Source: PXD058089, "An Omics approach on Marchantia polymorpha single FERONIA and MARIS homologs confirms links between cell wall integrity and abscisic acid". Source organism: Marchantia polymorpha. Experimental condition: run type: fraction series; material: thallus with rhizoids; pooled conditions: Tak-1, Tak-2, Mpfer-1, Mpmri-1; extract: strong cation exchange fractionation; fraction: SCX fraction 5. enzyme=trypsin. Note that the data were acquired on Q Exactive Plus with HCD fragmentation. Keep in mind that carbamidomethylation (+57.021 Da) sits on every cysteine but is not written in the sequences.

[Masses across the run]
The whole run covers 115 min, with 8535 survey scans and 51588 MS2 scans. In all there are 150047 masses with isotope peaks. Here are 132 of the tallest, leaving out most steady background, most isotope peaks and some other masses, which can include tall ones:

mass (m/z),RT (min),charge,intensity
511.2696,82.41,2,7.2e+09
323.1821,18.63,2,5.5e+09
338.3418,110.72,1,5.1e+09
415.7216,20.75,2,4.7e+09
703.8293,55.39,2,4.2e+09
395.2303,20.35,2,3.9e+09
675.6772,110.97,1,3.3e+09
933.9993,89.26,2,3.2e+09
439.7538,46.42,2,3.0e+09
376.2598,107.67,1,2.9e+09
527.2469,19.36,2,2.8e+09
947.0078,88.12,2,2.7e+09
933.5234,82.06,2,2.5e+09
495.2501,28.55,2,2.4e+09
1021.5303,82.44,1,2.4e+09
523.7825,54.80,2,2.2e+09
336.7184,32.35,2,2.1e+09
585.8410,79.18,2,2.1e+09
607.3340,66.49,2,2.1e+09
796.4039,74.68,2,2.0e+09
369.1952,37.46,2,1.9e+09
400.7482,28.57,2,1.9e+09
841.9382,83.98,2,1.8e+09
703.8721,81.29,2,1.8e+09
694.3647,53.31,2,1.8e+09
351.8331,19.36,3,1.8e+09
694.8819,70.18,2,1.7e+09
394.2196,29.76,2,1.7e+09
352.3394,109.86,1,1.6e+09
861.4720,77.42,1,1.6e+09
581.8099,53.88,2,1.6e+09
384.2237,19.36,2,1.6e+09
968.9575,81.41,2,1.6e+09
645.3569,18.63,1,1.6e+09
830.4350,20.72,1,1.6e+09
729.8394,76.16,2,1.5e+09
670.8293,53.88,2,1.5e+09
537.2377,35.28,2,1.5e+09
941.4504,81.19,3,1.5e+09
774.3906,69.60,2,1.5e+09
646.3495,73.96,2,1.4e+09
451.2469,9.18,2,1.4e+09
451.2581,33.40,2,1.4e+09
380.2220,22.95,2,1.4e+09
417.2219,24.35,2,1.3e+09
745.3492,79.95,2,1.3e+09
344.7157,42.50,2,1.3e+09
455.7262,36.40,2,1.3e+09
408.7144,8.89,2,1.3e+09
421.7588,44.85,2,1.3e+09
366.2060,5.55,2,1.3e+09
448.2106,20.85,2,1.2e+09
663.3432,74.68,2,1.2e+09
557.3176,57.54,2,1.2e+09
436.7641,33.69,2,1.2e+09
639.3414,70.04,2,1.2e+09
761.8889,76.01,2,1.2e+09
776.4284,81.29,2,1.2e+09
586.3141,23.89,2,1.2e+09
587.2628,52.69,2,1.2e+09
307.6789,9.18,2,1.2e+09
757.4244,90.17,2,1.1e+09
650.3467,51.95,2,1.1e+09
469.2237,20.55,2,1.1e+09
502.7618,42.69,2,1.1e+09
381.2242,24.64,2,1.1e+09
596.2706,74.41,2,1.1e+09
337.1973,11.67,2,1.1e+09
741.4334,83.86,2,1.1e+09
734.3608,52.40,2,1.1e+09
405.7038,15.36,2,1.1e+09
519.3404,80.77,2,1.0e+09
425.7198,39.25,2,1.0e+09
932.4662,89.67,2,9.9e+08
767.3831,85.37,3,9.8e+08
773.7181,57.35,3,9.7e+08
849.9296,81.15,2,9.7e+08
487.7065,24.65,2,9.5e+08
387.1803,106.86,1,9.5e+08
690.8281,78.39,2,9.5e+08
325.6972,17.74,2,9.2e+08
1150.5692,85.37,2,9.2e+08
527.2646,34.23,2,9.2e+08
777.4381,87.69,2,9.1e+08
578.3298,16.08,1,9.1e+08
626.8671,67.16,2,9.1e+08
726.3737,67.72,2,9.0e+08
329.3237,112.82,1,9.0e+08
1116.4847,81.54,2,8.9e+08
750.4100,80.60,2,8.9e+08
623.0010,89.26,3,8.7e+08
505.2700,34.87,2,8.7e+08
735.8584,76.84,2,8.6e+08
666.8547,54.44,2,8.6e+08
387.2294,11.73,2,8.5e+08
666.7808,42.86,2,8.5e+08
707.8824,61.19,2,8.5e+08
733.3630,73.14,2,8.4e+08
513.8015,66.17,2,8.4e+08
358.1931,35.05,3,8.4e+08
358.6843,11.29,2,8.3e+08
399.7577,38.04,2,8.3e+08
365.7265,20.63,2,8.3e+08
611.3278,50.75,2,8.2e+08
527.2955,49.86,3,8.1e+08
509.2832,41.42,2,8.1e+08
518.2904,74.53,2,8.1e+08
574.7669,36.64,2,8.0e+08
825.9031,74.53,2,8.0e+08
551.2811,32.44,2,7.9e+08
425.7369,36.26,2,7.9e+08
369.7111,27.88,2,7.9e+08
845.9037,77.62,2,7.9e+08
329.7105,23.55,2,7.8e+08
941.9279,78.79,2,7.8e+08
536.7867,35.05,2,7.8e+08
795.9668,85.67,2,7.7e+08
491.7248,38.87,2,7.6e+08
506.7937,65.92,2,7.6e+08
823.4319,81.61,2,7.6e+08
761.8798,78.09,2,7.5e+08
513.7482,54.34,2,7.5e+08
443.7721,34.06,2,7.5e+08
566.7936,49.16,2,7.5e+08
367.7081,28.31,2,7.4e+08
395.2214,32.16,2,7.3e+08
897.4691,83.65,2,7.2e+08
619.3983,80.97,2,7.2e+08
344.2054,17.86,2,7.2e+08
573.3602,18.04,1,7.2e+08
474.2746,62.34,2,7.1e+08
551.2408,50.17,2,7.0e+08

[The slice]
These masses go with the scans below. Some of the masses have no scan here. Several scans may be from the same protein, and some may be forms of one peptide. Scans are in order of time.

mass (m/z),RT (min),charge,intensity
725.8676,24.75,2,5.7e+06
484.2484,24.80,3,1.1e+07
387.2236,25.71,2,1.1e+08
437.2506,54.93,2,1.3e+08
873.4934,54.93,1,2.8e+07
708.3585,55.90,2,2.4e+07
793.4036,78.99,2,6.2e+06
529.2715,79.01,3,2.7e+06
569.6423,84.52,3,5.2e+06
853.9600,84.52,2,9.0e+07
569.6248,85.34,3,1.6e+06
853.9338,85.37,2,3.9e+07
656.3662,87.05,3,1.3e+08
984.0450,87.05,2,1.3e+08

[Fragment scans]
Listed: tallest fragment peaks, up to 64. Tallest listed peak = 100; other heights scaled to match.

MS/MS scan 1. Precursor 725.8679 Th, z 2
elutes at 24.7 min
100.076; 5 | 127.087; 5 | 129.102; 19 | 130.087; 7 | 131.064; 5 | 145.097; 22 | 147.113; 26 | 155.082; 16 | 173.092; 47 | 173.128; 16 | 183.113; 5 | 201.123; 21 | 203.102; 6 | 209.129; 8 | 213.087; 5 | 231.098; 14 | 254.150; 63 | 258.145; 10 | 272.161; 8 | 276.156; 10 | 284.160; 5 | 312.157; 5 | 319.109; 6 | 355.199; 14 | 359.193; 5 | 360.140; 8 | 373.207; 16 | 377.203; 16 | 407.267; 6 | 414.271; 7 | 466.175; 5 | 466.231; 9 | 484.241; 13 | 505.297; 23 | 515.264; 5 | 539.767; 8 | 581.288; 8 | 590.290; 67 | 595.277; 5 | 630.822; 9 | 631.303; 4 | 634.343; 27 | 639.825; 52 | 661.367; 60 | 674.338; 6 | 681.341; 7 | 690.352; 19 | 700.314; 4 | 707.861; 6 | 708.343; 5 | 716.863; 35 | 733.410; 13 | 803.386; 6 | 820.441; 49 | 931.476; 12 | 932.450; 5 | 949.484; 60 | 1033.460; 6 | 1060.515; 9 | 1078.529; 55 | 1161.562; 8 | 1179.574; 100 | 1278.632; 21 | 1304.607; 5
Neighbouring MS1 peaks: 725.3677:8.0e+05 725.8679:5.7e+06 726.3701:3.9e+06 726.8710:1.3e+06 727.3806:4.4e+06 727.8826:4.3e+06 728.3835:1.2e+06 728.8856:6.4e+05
Candidate peptides:
- ATVTEESVEKTEK, probability 0.99
From: oligopeptidase A (MARPO_0137s0031, A0A2R6W735)
Explained peaks:
147.113: y1
276.156: y2
377.203: y3
505.297: y4
634.343: y5
733.410: y6
820.441: y7
949.484: y8
1078.529: y9
539.767: y9^2
1179.574: y10
590.290: y10^2
1278.632: y11
639.825: y11^2
690.352: y12^2
173.092: b2
272.161: b3
373.207: b4
129.102: y1-H2O
130.087: y1-NH3
258.145: y2-H2O
359.193: y3-H2O
931.476: y8-H2O
932.450: y8-NH3
1060.515: y9-H2O
1161.562: y10-H2O
581.288: y10-H2O^2
630.822: y11-H2O^2
681.341: y12-H2O^2
155.082: b2-H2O
254.150: b3-H2O
355.199: b4-H2O
484.241: b5-H2O
700.314: b7-H2O
145.097: a2
716.863: p-H2O^2
173.128: int TV-CO
183.113: int TV-H2O
201.123: int TV
203.102: int TE-CO
213.087: int TE-H2O
231.098: int TE
360.140: int TEE

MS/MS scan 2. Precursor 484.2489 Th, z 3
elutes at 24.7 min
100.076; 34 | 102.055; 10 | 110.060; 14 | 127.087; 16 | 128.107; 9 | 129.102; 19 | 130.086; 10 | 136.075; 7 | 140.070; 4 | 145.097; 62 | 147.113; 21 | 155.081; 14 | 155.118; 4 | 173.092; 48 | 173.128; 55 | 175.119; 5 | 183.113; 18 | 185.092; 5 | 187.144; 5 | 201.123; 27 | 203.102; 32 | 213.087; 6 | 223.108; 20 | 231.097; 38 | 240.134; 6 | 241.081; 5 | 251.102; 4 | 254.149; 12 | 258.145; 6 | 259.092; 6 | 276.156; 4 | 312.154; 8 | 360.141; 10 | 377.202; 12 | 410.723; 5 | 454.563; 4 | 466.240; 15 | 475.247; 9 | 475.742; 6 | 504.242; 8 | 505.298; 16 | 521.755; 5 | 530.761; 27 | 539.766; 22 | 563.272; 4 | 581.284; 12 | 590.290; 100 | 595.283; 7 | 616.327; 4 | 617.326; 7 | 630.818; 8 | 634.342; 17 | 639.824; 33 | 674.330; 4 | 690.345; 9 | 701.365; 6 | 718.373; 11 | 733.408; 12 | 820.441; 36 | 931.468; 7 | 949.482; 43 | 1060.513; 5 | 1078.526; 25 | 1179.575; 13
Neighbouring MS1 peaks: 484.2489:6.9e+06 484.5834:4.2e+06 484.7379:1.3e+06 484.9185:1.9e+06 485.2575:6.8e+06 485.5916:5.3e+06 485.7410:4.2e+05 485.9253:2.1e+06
Same neutral mass as scan 1, at another charge and at about the same time. The peaks in common include scan 1's y7, y8, y9, y9^2, y10, y10^2, y11^2 and y12^2.
Candidate peptides:
- ATVTEESVEKTEK, probability 0.99
From: oligopeptidase A (MARPO_0137s0031, A0A2R6W735)
Explained peaks:
147.113: y1
276.156: y2
377.202: y3
505.298: y4
634.342: y5
733.408: y6
820.441: y7
410.723: y7^2
949.482: y8
475.247: y8^2
1078.526: y9
539.766: y9^2
1179.575: y10
590.290: y10^2
639.824: y11^2
690.345: y12^2
173.092: b2
129.102: y1-H2O
130.086: y1-NH3
258.145: y2-H2O
616.327: y5-H2O
931.468: y8-H2O
466.240: y8-H2O^2
1060.513: y9-H2O
530.761: y9-H2O^2
581.284: y10-H2O^2
630.818: y11-H2O^2
155.081: b2-H2O
254.149: b3-H2O
145.097: a2
173.128: int TV-CO
183.113: int TV-H2O
201.123: int TV
203.102: int TE-CO
213.087: int TE-H2O
231.097: int TE
241.081: int EE-H2O
259.092: int EE
360.141: int TEE
102.055: Imm-E

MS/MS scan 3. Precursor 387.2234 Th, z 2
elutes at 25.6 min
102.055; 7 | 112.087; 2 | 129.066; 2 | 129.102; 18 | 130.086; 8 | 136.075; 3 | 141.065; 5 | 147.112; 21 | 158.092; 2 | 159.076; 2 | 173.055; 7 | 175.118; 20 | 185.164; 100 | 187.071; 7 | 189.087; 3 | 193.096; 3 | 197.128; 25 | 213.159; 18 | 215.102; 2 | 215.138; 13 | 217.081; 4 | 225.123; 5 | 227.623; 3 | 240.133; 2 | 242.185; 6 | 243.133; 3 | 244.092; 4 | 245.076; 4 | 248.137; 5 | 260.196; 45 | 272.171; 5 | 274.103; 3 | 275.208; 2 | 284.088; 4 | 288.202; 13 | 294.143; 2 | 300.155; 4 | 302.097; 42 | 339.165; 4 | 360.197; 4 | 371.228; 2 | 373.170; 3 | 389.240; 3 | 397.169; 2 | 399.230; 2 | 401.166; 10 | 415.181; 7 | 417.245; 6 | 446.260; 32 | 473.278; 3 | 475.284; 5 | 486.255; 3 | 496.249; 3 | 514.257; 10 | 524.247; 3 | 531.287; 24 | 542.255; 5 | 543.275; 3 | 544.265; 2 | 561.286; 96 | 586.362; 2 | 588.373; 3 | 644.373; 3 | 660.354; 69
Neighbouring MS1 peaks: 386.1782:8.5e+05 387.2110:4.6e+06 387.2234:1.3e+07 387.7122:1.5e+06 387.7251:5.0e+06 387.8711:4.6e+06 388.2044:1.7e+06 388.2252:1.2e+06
Candidate peptides:
- IVDGELK, probability 0.75
- LVDGELK, probability 0.20
Leucine and isoleucine cannot be told apart here.
From: oligopeptidase A (MARPO_0137s0031, A0A2R6W735)
Explained peaks for the first candidate:
147.112: y1
260.196: y2
389.240: y3
446.260: y4
561.286: y5
660.354: y6
213.159: b2
129.102: y1-H2O
130.086: y1-NH3
242.185: y2-H2O
371.228: y3-H2O
543.275: y5-H2O
544.265: y5-NH3
185.164: a2
159.076: int GE-CO
173.055: int DG
187.071: int GE
215.102: int VD
215.138: int EL-CO
225.123: int EL-H2O
243.133: int EL
284.088: int DGE-H2O
300.155: int GEL
302.097: int DGE
401.166: int VDGE
415.181: int DGEL
102.055: Imm-E

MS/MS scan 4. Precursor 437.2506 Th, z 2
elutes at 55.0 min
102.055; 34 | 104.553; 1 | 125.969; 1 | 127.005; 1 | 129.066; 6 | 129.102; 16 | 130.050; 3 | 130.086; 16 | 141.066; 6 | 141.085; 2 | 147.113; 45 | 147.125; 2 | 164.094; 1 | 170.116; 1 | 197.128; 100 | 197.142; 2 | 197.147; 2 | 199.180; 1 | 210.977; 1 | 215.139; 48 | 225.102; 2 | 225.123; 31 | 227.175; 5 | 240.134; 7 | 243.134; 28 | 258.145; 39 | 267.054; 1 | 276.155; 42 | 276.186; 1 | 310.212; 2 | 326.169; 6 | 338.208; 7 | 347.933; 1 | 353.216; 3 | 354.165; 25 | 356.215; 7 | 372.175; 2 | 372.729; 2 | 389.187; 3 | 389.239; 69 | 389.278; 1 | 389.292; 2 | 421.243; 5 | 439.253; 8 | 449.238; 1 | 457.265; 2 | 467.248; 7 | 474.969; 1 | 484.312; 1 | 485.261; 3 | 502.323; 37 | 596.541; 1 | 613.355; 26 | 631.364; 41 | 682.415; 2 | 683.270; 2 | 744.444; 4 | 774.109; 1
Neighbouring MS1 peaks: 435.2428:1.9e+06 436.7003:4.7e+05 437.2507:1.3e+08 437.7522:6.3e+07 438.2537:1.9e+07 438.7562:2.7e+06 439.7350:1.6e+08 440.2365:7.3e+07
Candidate peptides:
- ELEILEK, probability 0.99
From: oligopeptidase A (MARPO_0137s0031, A0A2R6W735)
Explained peaks:
147.113: y1
276.155: y2
389.239: y3
502.323: y4
631.364: y5
744.444: y6
372.729: y6^2
243.134: b2
372.175: b3
485.261: b4
129.102: y1-H2O
130.086: y1-NH3
258.145: y2-H2O
484.312: y4-H2O
613.355: y5-H2O
225.123: b2-H2O
354.165: b3-H2O
467.248: b4-H2O
102.055: a1
215.139: a2
457.265: a4
199.180: int IL-CO
227.175: int IL
338.208: int LEI-H2O
356.215: int LEI

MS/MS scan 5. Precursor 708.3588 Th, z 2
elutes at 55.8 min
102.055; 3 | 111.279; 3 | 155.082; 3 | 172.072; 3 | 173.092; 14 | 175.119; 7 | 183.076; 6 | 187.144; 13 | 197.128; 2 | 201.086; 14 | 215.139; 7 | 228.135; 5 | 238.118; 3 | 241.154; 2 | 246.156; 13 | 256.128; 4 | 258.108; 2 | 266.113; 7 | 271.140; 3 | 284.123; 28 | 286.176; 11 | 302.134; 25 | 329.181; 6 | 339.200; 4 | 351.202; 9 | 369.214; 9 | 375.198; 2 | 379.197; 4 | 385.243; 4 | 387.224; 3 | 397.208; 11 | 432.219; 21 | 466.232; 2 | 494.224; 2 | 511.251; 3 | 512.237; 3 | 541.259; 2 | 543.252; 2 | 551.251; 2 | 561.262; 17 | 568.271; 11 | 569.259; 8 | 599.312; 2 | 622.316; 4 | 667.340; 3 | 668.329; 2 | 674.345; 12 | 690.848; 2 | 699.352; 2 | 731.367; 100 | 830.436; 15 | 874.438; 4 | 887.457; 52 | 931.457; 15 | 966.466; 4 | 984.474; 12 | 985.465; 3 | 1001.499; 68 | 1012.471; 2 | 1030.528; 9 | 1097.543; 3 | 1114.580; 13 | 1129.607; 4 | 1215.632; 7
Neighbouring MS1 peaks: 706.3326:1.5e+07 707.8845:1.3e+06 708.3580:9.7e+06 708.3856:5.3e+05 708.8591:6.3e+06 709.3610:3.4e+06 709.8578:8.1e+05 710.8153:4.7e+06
Candidate peptides:
- EATLNGVGLEGEAR, probability 0.99
From: oligopeptidase A (MARPO_0137s0031, A0A2R6W735)
Explained peaks:
175.119: y1
246.156: y2
375.198: y3
432.219: y4
561.262: y5
674.345: y6
731.367: y7
830.436: y8
887.457: y9
1001.499: y10
1114.580: y11
1215.632: y12
201.086: b2
302.134: b3
543.252: y5-H2O
984.474: y10-NH3
599.312: y12-H2O^2
183.076: b2-H2O
284.123: b3-H2O
397.208: b4-H2O
511.251: b5-H2O
512.237: b5-NH3
568.271: b6-H2O
569.259: b6-NH3
667.340: b7-H2O
668.329: b7-NH3
102.055: a1
173.092: a2
699.352: p-H2O^2
172.072: int NG
187.144: int TL-CO
197.128: int TL-H2O
215.139: int TL
228.135: int LN
258.108: int GEA
271.140: int NGV
329.181: int TLN
Probable second peptide in the scan: TAIVVGGTNIGEQR, 2+, precursor 707.89. Ions: b3 286.176, b4 385.243, y8 874.438, y9 931.457, y10 1030.528

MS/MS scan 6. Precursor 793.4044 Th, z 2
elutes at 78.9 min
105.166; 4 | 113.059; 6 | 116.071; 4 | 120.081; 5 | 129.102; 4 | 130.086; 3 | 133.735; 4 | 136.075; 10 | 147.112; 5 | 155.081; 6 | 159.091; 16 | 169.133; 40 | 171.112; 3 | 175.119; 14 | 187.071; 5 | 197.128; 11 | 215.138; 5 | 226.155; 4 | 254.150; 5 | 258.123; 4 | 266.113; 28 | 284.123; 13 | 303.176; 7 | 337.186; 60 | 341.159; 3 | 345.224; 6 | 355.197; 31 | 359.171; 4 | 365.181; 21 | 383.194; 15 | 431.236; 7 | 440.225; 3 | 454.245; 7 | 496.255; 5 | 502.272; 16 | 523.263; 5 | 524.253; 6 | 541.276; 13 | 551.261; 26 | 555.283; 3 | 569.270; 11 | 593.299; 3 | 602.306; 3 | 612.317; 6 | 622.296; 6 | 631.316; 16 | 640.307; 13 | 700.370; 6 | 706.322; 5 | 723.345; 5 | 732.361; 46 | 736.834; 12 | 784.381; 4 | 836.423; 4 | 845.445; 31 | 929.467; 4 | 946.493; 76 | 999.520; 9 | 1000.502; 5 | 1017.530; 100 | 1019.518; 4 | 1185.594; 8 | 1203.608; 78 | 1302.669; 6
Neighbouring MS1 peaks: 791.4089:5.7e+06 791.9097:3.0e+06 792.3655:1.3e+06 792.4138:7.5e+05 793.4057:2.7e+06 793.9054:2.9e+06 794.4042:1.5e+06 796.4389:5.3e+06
Candidate peptides:
- EGPVWATLTEAQQR, probability 0.99
From: oligopeptidase A (MARPO_0137s0031, A0A2R6W735)
Explained peaks:
175.119: y1
303.176: y2
431.236: y3
502.272: y4
631.316: y5
732.361: y6
845.445: y7
946.493: y8
1017.530: y9
1203.608: y10
602.306: y10^2
1302.669: y11
700.370: y12^2
187.071: b2
284.123: b3
383.194: b4
569.270: b5
640.307: b6
929.467: y8-NH3
999.520: y9-H2O
1000.502: y9-NH3
1185.594: y10-H2O
593.299: y10-H2O^2
266.113: b3-H2O
365.181: b4-H2O
551.261: b5-H2O
622.296: b6-H2O
723.345: b7-H2O
836.423: b8-H2O
355.197: a4
541.276: a5
612.317: a6
155.081: int GP
169.133: int PV-CO
197.128: int PV
215.138: int TL
254.150: int GPV
258.123: int WA
341.159: int WAT-H2O
359.171: int WAT
440.225: int GPVW
454.245: int PVWA
159.091: Imm-W

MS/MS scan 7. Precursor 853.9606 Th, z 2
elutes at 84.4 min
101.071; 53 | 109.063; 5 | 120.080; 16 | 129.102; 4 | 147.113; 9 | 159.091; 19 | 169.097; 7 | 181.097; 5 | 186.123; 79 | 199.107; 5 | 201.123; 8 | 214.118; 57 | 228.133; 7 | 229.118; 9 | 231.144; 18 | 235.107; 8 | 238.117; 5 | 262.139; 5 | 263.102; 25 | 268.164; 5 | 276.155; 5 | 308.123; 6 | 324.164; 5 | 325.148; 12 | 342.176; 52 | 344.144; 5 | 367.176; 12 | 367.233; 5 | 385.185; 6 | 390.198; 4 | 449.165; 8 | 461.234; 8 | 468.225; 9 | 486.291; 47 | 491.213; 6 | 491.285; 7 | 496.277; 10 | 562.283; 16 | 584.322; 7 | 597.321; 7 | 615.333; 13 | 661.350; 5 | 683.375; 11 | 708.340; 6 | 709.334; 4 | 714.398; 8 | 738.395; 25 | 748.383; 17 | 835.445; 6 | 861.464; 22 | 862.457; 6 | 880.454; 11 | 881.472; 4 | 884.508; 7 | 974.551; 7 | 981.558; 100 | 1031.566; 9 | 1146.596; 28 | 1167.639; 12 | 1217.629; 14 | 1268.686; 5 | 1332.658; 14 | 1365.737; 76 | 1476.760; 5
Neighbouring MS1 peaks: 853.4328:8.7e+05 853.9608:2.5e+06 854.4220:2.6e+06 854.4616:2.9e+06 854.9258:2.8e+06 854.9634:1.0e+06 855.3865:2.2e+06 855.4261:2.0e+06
Candidate peptides:
- NVQPTWPGLVEPLEK, probability 0.99
From: oligopeptidase A (MARPO_0137s0031, A0A2R6W735)
Explained peaks:
147.113: y1
276.155: y2
486.291: y4
615.333: y5
714.398: y6
884.508: y8
981.558: y9
491.285: y9^2
1167.639: y10
584.322: y10^2
1268.686: y11
1365.737: y12
683.375: y12^2
214.118: b2
342.176: b3
129.102: y1-H2O
597.321: y5-H2O
1476.760: y13-NH3
738.395: y13-H2O^2
324.164: b3-H2O
325.148: b3-NH3
708.340: b6-H2O
709.334: b6-NH3
186.123: a2
181.097: int PT-H2O
199.107: int PT
201.123: int VE-CO
228.133: int VQ
229.118: int VE
268.164: int PGL
367.176: int PTW-H2O
367.233: int PGLV
385.185: int PTW
496.277: int PGLVE
101.071: Imm-Q
159.091: Imm-W

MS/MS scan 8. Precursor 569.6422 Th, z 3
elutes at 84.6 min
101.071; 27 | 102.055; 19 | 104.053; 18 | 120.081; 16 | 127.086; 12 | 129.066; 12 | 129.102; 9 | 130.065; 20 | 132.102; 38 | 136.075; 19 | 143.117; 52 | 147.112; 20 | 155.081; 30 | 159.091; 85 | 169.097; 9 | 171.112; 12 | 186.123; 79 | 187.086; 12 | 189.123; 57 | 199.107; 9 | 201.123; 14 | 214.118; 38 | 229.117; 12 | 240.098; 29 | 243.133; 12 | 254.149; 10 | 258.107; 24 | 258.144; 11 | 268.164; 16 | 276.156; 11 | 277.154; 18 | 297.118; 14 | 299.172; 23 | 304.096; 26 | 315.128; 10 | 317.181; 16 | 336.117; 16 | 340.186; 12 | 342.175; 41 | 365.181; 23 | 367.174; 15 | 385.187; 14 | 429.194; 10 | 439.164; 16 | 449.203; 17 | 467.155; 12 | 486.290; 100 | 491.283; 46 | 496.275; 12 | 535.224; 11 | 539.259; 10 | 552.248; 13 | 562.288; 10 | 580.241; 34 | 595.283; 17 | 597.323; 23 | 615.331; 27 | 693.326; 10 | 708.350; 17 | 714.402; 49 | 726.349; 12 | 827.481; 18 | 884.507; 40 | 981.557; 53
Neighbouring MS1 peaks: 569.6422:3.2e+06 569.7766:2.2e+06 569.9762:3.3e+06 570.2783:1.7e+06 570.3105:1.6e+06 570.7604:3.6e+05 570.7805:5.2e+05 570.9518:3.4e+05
Same neutral mass as scan 7, at another charge and at about the same time. The peaks in common include scan 7's y1, y2, y4, y5, y6, y8, y9 and y9^2.
Candidate peptides:
- NVQPTWPGLVEPLEK, probability 0.99
From: oligopeptidase A (MARPO_0137s0031, A0A2R6W735)
Explained peaks:
147.112: y1
276.156: y2
486.290: y4
615.331: y5
714.402: y6
827.481: y7
884.507: y8
981.557: y9
491.283: y9^2
214.118: b2
342.175: b3
726.349: b6
129.102: y1-H2O
258.144: y2-H2O
597.323: y5-H2O
708.350: b6-H2O
186.123: a2
127.086: int PG-CO
143.117: int GL-CO
155.081: int PG
171.112: int GL
199.107: int PT
201.123: int VE-CO
229.117: int VE
243.133: int LE
268.164: int PGL
340.186: int EPL
367.174: int PTW-H2O
385.187: int PTW
496.275: int PGLVE
539.259: int PTWPG
101.071: Imm-Q
102.055: Imm-E
159.091: Imm-W
Probable second peptide in the scan: MGDYLIEQGI, 2+, precursor 569.78. Ions: y1 132.102, y2 189.123, b3 304.096, y3 317.181, b4 467.155, b5 580.241, b6 693.326

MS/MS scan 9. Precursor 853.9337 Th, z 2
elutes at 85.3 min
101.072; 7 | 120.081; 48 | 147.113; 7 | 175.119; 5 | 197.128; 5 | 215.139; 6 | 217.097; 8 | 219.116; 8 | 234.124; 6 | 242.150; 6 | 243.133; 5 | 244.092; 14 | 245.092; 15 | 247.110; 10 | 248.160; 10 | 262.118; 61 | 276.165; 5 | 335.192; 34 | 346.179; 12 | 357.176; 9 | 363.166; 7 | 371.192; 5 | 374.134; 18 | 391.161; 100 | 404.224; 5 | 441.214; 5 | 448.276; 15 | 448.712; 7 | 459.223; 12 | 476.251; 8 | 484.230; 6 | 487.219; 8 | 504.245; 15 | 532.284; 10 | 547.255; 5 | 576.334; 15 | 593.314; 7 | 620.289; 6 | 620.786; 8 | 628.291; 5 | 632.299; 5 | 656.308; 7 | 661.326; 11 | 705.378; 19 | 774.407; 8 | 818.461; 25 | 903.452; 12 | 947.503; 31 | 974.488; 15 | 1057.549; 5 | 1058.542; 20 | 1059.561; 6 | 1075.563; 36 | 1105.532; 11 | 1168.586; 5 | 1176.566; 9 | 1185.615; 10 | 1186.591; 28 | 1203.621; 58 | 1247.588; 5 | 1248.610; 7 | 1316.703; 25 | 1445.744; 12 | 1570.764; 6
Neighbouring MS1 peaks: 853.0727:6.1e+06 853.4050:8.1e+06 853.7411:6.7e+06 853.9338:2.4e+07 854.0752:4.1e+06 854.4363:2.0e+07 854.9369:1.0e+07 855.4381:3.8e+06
Candidate peptides:
- FNEIQQELEQLSTK, probability 0.99
From: oligopeptidase A (MARPO_0137s0031, A0A2R6W735)
Explained peaks:
147.113: y1
248.160: y2
335.192: y3
448.276: y4
576.334: y5
705.378: y6
818.461: y7
947.503: y8
1075.563: y9
1203.621: y10
1316.703: y11
1445.744: y12
262.118: b2
391.161: b3
504.245: b4
632.299: b5
1057.549: y9-H2O
1058.542: y9-NH3
1185.615: y10-H2O
1186.591: y10-NH3
593.314: y10-H2O^2
245.092: b2-NH3
374.134: b3-NH3
487.219: b4-NH3
234.124: a2
363.166: a3
476.251: a4
215.139: int EI-CO
242.150: int IQ
243.133: int EI
244.092: int NE
357.176: int NEI
371.192: int EIQ
101.072: Imm-Q
120.081: Imm-F

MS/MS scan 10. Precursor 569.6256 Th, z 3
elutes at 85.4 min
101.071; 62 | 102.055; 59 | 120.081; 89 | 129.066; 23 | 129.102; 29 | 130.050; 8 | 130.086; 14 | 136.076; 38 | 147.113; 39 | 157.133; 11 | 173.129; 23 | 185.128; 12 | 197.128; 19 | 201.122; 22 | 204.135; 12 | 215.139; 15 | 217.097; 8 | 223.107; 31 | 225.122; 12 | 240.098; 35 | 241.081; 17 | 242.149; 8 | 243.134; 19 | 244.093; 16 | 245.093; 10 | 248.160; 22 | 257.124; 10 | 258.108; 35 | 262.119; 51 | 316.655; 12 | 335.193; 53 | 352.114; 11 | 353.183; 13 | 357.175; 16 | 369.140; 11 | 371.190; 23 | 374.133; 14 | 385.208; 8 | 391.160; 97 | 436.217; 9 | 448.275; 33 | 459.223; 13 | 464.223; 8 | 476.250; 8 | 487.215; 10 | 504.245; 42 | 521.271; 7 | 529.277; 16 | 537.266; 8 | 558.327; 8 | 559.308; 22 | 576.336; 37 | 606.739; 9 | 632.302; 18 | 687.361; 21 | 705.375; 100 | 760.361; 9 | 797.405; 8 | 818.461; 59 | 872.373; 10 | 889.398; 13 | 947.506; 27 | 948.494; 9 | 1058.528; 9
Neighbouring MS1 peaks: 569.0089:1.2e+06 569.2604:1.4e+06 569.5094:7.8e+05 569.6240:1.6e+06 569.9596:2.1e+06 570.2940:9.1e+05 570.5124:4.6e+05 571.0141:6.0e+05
Same neutral mass as scan 9, at another charge and at about the same time. The peaks in common include that scan's y1, y2, y3, y4, y5, y6, y7 and y8.
Candidate peptides:
- FNEIQQELEQLSTK, probability 0.99
From: oligopeptidase A (MARPO_0137s0031, A0A2R6W735)
Explained peaks:
147.113: y1
248.160: y2
335.193: y3
448.275: y4
576.336: y5
705.375: y6
818.461: y7
947.506: y8
262.119: b2
391.160: b3
504.245: b4
632.302: b5
760.361: b6
889.398: b7
129.102: y1-H2O
130.086: y1-NH3
558.327: y5-H2O
559.308: y5-NH3
687.361: y6-H2O
1058.528: y9-NH3
529.277: y9-H2O^2
245.093: b2-NH3
374.133: b3-NH3
487.215: b4-NH3
872.373: b7-NH3
476.250: a4
173.129: int LS-CO
201.122: int LS
215.139: int EI-CO
225.122: int EI-H2O
240.098: int QE-H2O
242.149: int IQ
243.134: int EI
244.093: int NE
257.124: int QQ
258.108: int QE
353.183: int EIQ-H2O
357.175: int NEI
371.190: int EIQ
101.071: Imm-Q
102.055: Imm-E
120.081: Imm-F

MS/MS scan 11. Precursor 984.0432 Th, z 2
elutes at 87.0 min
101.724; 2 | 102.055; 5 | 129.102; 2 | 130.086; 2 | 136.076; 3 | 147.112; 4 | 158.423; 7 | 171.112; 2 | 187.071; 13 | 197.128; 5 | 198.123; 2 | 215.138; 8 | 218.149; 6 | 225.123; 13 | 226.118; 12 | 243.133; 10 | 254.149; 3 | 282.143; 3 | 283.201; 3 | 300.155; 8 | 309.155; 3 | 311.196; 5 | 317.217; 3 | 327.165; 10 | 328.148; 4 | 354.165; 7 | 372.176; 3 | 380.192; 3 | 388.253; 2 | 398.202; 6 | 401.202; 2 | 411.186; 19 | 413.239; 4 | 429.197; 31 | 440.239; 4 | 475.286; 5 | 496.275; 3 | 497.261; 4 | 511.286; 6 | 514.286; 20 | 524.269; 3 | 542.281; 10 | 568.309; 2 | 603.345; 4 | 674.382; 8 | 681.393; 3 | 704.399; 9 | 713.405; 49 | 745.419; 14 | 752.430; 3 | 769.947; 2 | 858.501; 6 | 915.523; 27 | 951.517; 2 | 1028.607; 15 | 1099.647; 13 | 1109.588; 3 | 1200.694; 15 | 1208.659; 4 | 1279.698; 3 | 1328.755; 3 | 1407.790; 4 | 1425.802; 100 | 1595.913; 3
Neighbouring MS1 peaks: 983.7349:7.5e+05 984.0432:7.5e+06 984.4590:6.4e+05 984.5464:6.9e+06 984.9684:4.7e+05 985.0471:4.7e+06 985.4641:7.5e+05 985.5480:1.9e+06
Candidate peptides:
- EIEGLPQTALGLAAQSAVAK, probability 0.99
From: oligopeptidase A (MARPO_0137s0031, A0A2R6W735)
Explained peaks:
147.112: y1
218.149: y2
317.217: y3
388.253: y4
475.286: y5
603.345: y6
674.382: y7
745.419: y8
858.501: y9
915.523: y10
1028.607: y11
1099.647: y12
1200.694: y13
1328.755: y14
1425.802: y15
713.405: y15^2
769.947: y16^2
1595.913: y17
243.133: b2
372.176: b3
429.197: b4
542.281: b5
1109.588: b11
129.102: y1-H2O
130.086: y1-NH3
1407.790: y15-H2O
704.399: y15-H2O^2
225.123: b2-H2O
354.165: b3-H2O
411.186: b4-H2O
524.269: b5-H2O
102.055: a1
215.138: a2
401.202: a4
514.286: a5
171.112: int GL
187.071: int EG
198.123: int PQ-CO
226.118: int PQ
282.143: int IEG-H2O
300.155: int IEG
309.155: int PQT-H2O
327.165: int PQT
398.202: int PQTA
413.239: int IEGL
511.286: int PQTAL
568.309: int PQTALG

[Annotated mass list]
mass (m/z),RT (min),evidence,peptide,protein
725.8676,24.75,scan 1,ATVTEESVEKTEK,oligopeptidase A (A0A2R6W735)
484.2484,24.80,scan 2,ATVTEESVEKTEK,oligopeptidase A (A0A2R6W735)
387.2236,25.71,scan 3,IVDGELK (I or L uncertain),oligopeptidase A (A0A2R6W735)
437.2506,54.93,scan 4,ELEILEK,oligopeptidase A (A0A2R6W735)
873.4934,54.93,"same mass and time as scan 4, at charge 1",ELEILEK,oligopeptidase A (A0A2R6W735)
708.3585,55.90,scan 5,EATLNGVGLEGEAR,oligopeptidase A (A0A2R6W735)
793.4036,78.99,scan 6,EGPVWATLTEAQQR,oligopeptidase A (A0A2R6W735)
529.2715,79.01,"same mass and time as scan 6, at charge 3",EGPVWATLTEAQQR,oligopeptidase A (A0A2R6W735)
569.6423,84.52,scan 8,NVQPTWPGLVEPLEK,oligopeptidase A (A0A2R6W735)
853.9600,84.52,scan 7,NVQPTWPGLVEPLEK,oligopeptidase A (A0A2R6W735)
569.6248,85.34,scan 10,FNEIQQELEQLSTK,oligopeptidase A (A0A2R6W735)
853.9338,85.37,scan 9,FNEIQQELEQLSTK,oligopeptidase A (A0A2R6W735)
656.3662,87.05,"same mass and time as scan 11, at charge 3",EIEGLPQTALGLAAQSAVAK,oligopeptidase A (A0A2R6W735)
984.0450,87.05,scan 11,EIEGLPQTALGLAAQSAVAK,oligopeptidase A (A0A2R6W735)

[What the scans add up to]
- Scans 1, 2, 3, 4, 5, 6, 7, 8, 9, 10 and 11: 8 peptides of oligopeptidase A (MARPO_0137s0031, A0A2R6W735). These scans cover residues 126-138, 173-194, 251-285, 288-301 and 322-341 of its 832 residues.